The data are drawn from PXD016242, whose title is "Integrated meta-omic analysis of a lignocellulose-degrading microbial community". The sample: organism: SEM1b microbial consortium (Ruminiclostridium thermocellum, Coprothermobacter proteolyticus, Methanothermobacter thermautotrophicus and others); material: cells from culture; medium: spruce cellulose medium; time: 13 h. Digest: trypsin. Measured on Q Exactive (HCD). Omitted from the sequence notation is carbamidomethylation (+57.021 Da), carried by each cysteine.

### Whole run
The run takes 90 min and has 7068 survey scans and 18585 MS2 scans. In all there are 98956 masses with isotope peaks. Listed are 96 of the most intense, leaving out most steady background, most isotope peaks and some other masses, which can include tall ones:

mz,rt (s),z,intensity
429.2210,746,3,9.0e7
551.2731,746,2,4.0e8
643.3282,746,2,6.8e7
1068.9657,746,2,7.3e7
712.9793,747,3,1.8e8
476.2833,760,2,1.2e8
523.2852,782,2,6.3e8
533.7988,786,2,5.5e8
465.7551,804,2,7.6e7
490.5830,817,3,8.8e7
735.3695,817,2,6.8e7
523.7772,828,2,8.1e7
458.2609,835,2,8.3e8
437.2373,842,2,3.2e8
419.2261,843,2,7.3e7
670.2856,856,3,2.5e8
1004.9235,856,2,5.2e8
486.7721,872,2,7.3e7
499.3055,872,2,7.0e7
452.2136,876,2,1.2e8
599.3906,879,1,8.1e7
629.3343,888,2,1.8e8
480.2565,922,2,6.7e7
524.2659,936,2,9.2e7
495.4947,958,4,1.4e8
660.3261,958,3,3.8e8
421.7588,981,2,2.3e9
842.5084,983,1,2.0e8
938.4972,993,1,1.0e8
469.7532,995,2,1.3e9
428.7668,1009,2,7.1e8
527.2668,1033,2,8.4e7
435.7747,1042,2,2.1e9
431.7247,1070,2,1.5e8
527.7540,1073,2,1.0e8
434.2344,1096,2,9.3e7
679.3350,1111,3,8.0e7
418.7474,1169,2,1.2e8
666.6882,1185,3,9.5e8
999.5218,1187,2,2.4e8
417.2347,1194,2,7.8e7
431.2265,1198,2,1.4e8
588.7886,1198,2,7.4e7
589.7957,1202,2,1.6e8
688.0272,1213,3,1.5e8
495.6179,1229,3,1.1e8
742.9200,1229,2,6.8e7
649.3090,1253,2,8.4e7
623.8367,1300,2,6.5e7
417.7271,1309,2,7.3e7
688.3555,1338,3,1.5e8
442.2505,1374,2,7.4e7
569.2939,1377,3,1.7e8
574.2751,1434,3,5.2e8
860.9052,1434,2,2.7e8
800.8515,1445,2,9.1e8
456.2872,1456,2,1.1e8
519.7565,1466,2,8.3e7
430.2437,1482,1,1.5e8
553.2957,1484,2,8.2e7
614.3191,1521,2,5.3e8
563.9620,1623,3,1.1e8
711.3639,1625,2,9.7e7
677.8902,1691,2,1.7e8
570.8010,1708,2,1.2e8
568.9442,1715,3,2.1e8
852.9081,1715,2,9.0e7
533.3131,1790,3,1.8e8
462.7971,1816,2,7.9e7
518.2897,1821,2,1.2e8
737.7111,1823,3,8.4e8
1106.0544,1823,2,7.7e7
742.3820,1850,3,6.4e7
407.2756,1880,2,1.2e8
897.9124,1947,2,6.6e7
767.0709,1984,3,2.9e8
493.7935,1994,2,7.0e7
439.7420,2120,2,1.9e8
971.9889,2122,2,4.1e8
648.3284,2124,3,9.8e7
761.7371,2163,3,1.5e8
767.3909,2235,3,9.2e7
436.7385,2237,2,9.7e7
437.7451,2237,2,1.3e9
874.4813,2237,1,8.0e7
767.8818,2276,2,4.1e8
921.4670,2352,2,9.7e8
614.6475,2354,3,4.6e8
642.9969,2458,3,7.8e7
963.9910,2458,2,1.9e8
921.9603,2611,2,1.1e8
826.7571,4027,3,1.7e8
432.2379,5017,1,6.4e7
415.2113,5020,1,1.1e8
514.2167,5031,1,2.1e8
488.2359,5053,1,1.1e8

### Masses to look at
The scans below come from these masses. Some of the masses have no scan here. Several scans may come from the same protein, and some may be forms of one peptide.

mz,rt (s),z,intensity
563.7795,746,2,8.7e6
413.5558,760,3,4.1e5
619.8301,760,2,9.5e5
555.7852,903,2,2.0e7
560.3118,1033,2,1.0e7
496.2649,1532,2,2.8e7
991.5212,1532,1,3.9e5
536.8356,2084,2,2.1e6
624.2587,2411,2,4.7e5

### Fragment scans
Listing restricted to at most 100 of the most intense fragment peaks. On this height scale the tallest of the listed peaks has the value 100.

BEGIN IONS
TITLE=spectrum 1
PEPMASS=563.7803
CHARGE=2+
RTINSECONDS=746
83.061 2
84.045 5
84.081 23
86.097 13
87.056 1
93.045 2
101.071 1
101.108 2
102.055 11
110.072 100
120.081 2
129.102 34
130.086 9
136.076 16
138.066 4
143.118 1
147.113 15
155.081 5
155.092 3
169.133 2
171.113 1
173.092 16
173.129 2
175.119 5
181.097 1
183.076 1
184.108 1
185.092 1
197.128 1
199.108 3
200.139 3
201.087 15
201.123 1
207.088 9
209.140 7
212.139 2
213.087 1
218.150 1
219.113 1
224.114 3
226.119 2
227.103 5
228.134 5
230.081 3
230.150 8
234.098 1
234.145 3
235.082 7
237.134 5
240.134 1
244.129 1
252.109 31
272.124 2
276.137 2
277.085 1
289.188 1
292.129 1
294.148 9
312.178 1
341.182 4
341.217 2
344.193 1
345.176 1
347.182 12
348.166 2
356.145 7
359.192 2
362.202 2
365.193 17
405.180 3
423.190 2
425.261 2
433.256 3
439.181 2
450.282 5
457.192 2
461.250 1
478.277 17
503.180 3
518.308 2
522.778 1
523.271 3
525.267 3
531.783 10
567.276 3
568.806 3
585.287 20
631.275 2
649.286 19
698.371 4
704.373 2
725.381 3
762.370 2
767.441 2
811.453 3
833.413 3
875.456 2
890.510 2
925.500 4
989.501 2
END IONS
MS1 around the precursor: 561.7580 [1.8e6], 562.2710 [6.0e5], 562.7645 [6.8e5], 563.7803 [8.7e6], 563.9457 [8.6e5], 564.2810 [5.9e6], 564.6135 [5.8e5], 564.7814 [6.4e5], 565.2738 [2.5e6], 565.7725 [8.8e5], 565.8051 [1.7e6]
Peptide call: HNLIPEEM[Oxidation]K
Match confidence: very strong, 99%
Annotation: 84.045: Imm-E-18, 84.081: Imm-K-17, 86.097: Imm-L/I, 87.056: Imm-N, 101.108: Imm-K, 102.055: Imm-E, 110.072: Imm-H, 129.102: y1-18, 130.086: y1-17, 147.113: y1, 199.108: PE-28 internal, 200.139: NL-28 internal, 224.114: a2, 227.103: PE internal, 228.134: NL internal, 230.150: y2-64, 234.098: b2-18, 235.082: b2-17, 252.109: b2, 276.137: y2-18, 277.085: EM[Oxidation] internal, 294.148: y2, 341.217: NLI internal, 347.182: b3-18, 348.166: b3-17, 356.145: PEE internal, 359.192: y3-64, 365.193: b3, 405.180: y3-18, 423.190: y3, 450.282: a4, 461.250: b4-17, 478.277: b4, 503.180: PEEM[Oxidation] internal, 531.783: parent-64^2, 585.287: y5-64, 631.275: y5-18, 649.286: y5, 698.371: y6-64, 704.373: b6, 762.370: y6, 811.453: y7-64, 833.413: b7, 875.456: y7, 925.500: y8-64, 989.501: y8

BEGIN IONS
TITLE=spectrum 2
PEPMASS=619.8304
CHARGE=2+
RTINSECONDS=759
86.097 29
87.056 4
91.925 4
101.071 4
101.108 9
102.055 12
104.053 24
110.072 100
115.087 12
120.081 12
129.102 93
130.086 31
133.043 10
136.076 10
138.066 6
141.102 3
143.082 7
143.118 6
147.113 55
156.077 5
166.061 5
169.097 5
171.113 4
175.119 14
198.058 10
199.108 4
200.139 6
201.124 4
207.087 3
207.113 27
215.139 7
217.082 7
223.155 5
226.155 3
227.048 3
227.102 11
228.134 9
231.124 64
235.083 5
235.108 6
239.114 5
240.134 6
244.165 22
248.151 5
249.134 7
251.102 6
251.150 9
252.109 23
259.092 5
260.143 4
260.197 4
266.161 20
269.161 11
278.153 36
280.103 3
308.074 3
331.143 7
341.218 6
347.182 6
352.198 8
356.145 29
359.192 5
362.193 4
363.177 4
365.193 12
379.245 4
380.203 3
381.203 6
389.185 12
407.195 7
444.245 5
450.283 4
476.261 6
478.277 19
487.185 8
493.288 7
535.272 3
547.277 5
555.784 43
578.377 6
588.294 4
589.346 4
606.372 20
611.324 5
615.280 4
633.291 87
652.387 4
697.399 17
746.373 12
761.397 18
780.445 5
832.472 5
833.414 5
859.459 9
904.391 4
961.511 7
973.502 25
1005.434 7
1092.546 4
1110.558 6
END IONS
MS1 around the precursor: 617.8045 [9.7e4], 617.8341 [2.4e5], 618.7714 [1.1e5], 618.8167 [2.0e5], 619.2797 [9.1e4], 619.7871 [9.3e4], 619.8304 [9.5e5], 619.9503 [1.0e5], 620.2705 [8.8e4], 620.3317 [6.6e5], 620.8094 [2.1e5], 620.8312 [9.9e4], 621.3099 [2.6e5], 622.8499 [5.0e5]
Peptide call: KHNLIPEEMK
Match confidence: very strong, 99%
Annotation: 86.097: Imm-L/I, 87.056: Imm-N, 101.108: a1, 102.055: Imm-E, 104.053: Imm-M, 110.072: Imm-H, 129.102: y1-18, 130.086: y1-17, 147.113: y1, 199.108: PE-28 internal, 200.139: NL-28 internal, 227.102: PE internal, 228.134: NL internal, 248.151: b2-18, 249.134: b2-17, 252.109: HN internal, 259.092: EE internal, 260.143: y2-18, 266.161: b2, 278.153: y2, 341.218: NLI internal, 356.145: PEE internal, 362.193: b3-18, 363.177: b3-17, 365.193: HNL internal, 380.203: b3, 389.185: y3-18, 407.195: y3, 476.261: b4-17, 478.277: HNLI internal, 487.185: PEEM internal, 493.288: b4, 555.784: y9^2, 578.377: a5, 589.346: b5-17, 606.372: b5, 611.324: parent-17^2, 615.280: y5-18, 633.291: y5, 746.373: y6, 832.472: b7, 859.459: y7, 961.511: b8, 973.502: y8, 1092.546: b9, 1110.558: y9

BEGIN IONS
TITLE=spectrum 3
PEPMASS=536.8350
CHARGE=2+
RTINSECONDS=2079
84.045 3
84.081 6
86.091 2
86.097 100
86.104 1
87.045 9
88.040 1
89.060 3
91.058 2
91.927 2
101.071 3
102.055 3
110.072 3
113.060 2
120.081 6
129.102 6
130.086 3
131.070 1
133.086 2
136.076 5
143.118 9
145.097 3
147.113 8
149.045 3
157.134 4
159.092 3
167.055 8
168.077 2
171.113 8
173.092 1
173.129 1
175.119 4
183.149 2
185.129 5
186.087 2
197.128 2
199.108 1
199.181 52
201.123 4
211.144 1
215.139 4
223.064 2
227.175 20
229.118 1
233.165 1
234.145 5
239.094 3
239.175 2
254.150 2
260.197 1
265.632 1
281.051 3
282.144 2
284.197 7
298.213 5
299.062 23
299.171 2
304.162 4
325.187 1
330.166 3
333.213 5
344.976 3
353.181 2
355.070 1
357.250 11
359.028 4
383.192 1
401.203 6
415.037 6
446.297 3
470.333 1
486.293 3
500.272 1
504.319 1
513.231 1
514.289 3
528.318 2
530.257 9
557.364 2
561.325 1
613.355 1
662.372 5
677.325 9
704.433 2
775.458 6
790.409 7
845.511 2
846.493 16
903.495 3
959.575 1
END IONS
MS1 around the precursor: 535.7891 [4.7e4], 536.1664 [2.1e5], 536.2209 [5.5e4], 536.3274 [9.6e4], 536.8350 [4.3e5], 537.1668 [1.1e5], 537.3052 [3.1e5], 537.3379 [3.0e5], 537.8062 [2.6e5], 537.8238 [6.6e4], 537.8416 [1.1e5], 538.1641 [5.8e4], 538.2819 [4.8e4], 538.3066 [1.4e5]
Peptide call: LIALTN[Deamidated]IVSK
Match confidence: very strong, 99%
Annotation: 84.081: Imm-K-17, 86.097: Imm-L/I, 129.102: y1-18, 130.086: y1-17, 147.113: y1, 157.134: IA-28 internal, 185.129: IA internal, 197.128: LT-18 internal, 199.181: a2, 201.123: N[Deamidated]I-28 internal, 215.139: LT internal, 227.175: b2, 229.118: N[Deamidated]I internal, 234.145: y2, 298.213: b3, 330.166: LTN[Deamidated] internal, 333.213: y3, 401.203: ALTN[Deamidated] internal, 446.297: y4, 528.318: parent-17^2, 561.325: y5, 662.372: y6, 775.458: y7, 846.493: y8, 959.575: y9

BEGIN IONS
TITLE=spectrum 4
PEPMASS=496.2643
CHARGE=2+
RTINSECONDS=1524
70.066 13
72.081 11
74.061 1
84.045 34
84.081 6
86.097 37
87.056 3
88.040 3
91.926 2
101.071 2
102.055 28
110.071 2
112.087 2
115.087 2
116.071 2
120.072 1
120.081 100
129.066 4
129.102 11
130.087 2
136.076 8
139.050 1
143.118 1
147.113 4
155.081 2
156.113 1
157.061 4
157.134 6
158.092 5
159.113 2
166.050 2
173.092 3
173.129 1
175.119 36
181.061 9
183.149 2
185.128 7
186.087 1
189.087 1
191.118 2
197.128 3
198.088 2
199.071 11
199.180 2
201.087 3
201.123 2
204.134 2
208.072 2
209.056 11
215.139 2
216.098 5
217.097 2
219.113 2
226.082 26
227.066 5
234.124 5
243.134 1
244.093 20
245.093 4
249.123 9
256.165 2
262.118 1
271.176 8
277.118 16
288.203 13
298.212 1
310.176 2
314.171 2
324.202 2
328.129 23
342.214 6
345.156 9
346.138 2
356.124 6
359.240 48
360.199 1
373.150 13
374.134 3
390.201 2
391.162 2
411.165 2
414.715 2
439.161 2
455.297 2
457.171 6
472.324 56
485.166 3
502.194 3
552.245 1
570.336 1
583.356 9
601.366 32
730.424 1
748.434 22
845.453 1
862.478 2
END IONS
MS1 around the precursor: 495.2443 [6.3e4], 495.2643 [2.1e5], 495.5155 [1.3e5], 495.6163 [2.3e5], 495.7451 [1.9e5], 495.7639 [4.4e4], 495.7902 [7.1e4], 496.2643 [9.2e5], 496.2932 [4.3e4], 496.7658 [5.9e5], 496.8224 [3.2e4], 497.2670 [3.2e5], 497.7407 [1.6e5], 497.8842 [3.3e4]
Peptide call: ENFEIALR
Match confidence: very strong, 99%
Annotation: 84.045: Imm-E-18, 86.097: Imm-L/I, 87.056: Imm-N, 102.055: a1, 112.087: Imm-R-17, 120.081: Imm-F, 157.134: IA-28 internal, 158.092: y1-17, 175.119: y1, 185.128: IA internal, 215.139: EI-28 internal, 216.098: a2, 226.082: b2-18, 227.066: b2-17, 234.124: NF-28 internal, 243.134: EI internal, 244.093: b2, 249.123: FE-28 internal, 262.118: NF internal, 271.176: y2-17, 277.118: FE internal, 288.203: y2, 298.212: IAL internal, 314.171: EIA internal, 342.214: y3-17, 359.240: y3, 373.150: b3-18, 374.134: b3-17, 390.201: FEI internal, 391.162: b3, 455.297: y4-17, 472.324: y4, 502.194: b4-18, 583.356: y5-18, 601.366: y5, 730.424: y6-18, 748.434: y6, 845.453: y7-17, 862.478: y7

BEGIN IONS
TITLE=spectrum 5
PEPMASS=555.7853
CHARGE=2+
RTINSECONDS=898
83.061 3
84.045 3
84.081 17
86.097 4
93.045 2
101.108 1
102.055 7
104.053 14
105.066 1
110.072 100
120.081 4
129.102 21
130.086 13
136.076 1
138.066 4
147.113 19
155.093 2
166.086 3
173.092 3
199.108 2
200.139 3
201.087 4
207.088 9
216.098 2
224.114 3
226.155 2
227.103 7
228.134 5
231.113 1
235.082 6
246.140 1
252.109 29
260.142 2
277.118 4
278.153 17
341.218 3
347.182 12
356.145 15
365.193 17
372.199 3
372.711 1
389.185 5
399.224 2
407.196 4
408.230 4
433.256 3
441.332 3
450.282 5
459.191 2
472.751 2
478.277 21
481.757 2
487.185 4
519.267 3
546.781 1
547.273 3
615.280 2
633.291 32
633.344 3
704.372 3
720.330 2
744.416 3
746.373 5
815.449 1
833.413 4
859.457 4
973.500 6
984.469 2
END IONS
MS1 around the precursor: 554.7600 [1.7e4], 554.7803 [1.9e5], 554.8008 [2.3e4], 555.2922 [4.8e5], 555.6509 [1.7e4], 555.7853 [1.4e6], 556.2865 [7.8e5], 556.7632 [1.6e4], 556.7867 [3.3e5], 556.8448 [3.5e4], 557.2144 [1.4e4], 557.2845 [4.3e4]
Compared with scan 1, this peptide measures about 15.99 Da lighter. The peaks in common include scan 1's b2, b3, b4, b6, b7 and y1. Shifted by that mass: scan 1's y2 to 278.153, y3 to 407.196, y5 to 633.291, y6 to 746.373, y7 to 859.457.
Peptide call: HNLIPEEMK
Match confidence: very strong, 99%
Annotation: 84.045: Imm-E-18, 84.081: Imm-K-17, 86.097: Imm-L/I, 101.108: Imm-K, 102.055: Imm-E, 104.053: Imm-M, 110.072: Imm-H, 129.102: y1-18, 130.086: y1-17, 147.113: y1, 199.108: PE-28 internal, 200.139: NL-28 internal, 224.114: a2, 227.103: PE internal, 228.134: NL internal, 235.082: b2-17, 252.109: b2, 260.142: y2-18, 278.153: y2, 341.218: NLI internal, 347.182: b3-18, 356.145: PEE internal, 365.193: b3, 389.185: y3-18, 407.196: y3, 450.282: a4, 478.277: b4, 487.185: PEEM internal, 546.781: parent-18^2, 547.273: parent-17^2, 615.280: y5-18, 633.291: y5, 704.372: b6, 746.373: y6, 833.413: b7, 859.457: y7, 973.500: y8

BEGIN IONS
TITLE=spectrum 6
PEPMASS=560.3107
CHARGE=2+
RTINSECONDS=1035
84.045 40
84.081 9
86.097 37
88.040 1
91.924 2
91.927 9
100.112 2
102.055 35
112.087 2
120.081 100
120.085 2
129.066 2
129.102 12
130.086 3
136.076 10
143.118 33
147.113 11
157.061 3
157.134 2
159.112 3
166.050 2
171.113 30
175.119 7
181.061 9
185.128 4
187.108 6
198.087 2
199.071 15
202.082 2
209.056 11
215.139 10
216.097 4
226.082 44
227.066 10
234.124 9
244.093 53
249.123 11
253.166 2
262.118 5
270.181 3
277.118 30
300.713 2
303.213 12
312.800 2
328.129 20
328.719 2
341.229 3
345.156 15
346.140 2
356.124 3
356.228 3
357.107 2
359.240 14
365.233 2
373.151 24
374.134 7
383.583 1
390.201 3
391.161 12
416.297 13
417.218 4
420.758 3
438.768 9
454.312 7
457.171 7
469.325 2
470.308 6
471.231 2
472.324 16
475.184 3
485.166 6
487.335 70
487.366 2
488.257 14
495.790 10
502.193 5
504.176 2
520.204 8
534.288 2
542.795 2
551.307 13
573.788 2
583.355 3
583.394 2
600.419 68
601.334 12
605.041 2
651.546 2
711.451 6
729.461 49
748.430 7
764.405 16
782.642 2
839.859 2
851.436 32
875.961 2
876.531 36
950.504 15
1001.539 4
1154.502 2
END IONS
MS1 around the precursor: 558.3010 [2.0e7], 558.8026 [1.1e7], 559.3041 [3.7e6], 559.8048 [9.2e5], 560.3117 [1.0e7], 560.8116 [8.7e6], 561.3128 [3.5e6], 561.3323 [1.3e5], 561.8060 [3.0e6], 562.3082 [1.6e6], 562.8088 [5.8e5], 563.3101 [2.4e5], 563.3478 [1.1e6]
Relative to scan 4, this peptide measures about 128.09 Da heavier. Recurring here: scan 4's b2 and b3. Shifted by that mass: scan 4's y1 to 303.213 (y2 here), y2 to 416.297 (y3 here), y3 to 487.335 (y4 here), y4 to 600.419 (y5 here), y5 to 729.461 (y6 here).
Peptide call: ENFEIALRK
Match confidence: very strong, 99%
Annotation: 84.045: Imm-E-18, 84.081: Imm-K-17, 86.097: Imm-L/I, 102.055: a1, 112.087: Imm-R-17, 120.081: Imm-F, 129.102: y1-18, 130.086: y1-17, 147.113: y1, 157.134: IA-28 internal, 185.128: IA internal, 216.097: a2, 226.082: b2-18, 227.066: b2-17, 234.124: NF-28 internal, 244.093: b2, 249.123: FE-28 internal, 262.118: NF internal, 277.118: FE internal, 300.713: y5^2, 303.213: y2, 341.229: ALR internal, 356.228: y6-18^2, 365.233: y6^2, 373.151: b3-18, 374.134: b3-17, 390.201: FEI internal, 391.161: b3, 416.297: y3, 438.768: y7^2, 454.312: IALR internal, 469.325: y4-18, 470.308: y4-17, 487.335: y4, 495.790: y8^2, 502.193: b4-18, 520.204: b4, 551.307: parent-18^2, 583.394: y5-17, 600.419: y5, 711.451: y6-18, 729.461: y6, 876.531: y7

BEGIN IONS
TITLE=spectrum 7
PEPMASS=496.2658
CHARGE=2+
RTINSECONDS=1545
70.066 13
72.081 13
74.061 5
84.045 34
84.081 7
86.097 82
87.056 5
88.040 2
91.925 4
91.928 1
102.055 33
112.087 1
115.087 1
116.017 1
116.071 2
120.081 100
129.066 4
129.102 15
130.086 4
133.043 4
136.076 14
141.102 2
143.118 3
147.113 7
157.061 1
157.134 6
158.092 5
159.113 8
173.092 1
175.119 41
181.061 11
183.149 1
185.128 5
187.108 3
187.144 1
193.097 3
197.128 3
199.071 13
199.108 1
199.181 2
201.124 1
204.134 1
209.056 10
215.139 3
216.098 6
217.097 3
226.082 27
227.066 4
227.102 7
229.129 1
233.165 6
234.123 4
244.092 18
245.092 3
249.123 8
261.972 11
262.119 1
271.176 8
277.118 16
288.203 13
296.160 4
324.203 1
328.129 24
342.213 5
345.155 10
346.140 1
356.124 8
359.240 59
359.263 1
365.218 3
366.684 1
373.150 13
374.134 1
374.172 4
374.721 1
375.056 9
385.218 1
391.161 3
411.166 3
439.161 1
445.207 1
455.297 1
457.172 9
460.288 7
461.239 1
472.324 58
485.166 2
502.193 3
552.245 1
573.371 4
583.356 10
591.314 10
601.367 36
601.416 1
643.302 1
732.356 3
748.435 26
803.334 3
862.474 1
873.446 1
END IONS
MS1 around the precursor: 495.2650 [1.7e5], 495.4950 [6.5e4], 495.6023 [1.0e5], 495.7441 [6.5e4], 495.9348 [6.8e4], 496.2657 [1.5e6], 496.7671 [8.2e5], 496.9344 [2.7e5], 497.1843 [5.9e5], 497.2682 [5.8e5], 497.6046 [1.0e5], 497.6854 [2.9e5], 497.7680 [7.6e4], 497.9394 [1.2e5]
Same precursor as scan 4 and at about the same time. Recurring here: scan 4's b3, y1, y2, y3, y4, y5, y6 and y7.
Peptide call: ENFEIALR
Match confidence: very strong, 99%
Annotation: 84.045: Imm-E-18, 86.097: Imm-L/I, 87.056: Imm-N, 102.055: a1, 112.087: Imm-R-17, 120.081: Imm-F, 157.134: IA-28 internal, 158.092: y1-17, 175.119: y1, 185.128: IA internal, 216.098: a2, 226.082: b2-18, 227.066: b2-17, 234.123: NF-28 internal, 244.092: b2, 249.123: FE-28 internal, 262.119: NF internal, 271.176: y2-17, 277.118: FE internal, 288.203: y2, 342.213: y3-17, 359.240: y3, 373.150: b3-18, 374.134: b3-17, 374.721: y6^2, 391.161: b3, 455.297: y4-17, 461.239: FEIA internal, 472.324: y4, 502.193: b4-18, 583.356: y5-18, 601.367: y5, 748.435: y6, 862.474: y7

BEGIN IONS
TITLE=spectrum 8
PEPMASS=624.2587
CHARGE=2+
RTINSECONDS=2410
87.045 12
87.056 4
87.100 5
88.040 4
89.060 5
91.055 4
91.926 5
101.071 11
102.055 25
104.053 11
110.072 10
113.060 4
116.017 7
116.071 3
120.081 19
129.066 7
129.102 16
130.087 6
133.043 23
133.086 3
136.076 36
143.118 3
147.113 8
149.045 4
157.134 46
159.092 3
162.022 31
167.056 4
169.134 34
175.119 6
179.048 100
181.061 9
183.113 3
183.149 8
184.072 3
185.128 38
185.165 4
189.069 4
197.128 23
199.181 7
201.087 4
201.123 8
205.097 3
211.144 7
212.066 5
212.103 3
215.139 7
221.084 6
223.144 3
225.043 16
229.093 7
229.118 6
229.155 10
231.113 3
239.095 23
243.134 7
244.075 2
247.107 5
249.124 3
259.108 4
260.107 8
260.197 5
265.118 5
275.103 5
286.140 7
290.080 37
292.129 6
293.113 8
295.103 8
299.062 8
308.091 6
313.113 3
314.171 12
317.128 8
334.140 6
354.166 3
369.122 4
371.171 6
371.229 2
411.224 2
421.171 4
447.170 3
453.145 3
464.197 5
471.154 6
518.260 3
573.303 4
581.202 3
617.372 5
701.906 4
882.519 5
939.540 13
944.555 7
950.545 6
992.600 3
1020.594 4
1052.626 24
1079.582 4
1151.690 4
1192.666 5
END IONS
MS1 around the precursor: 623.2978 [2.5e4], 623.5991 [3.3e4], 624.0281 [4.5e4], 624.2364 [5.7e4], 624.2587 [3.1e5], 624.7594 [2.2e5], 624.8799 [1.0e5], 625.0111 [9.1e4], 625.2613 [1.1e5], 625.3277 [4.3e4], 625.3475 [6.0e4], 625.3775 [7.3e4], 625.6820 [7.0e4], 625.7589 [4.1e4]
Peptide call: ALEFGMQYEC
Match confidence: moderate, 80%
Annotation: 101.071: Imm-Q, 102.055: Imm-E, 104.053: Imm-M, 120.081: Imm-F, 133.043: Imm-C(cam), 136.076: Imm-Y, 157.134: a2, 179.048: y1, 185.128: b2, 290.080: y2-18, 308.091: y2, 314.171: b3, 317.128: GMQ internal, 334.140: EFG internal, 421.171: QYE internal, 453.145: y3-18, 464.197: FGMQ internal, 471.154: y3, 518.260: b5, 581.202: y4-18

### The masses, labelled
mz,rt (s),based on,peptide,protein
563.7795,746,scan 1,HNLIPEEM[Oxidation]K,"Pyruvate/ketoisovalerate oxidoreductase, catalytic domain-containing protein (A3DDR9)"
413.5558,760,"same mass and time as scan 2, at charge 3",KHNLIPEEMK,"Pyruvate/ketoisovalerate oxidoreductase, catalytic domain-containing protein (A3DDR9)"
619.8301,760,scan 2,KHNLIPEEMK,"Pyruvate/ketoisovalerate oxidoreductase, catalytic domain-containing protein (A3DDR9)"
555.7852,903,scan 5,HNLIPEEMK,"Pyruvate/ketoisovalerate oxidoreductase, catalytic domain-containing protein (A3DDR9)"
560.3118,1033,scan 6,ENFEIALRK,"Pyruvate/ketoisovalerate oxidoreductase, catalytic domain-containing protein (A3DDR9)"
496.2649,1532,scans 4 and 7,ENFEIALR,"Pyruvate/ketoisovalerate oxidoreductase, catalytic domain-containing protein (A3DDR9)"
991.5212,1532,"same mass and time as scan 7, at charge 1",ENFEIALR,"Pyruvate/ketoisovalerate oxidoreductase, catalytic domain-containing protein (A3DDR9)"
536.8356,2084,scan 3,LIALTN[Deamidated]IVSK,"Pyruvate/ketoisovalerate oxidoreductase, catalytic domain-containing protein (A3DDR9)"
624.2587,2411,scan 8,ALEFGMQYEC (uncertain),"Pyruvate/ketoisovalerate oxidoreductase, catalytic domain-containing protein (A3DDR9), if the peptide is right"

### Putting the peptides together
- Scans 1, 2, 3, 4, 5, 6 and 7: 5 peptides of Pyruvate/ketoisovalerate oxidoreductase, catalytic domain-containing protein (Cthe_0864, A3DDR9, Acetivibrio thermocellus). These scans cover residues 136-154 and 160-169 of its 179 residues. Scan 8 may belong here too.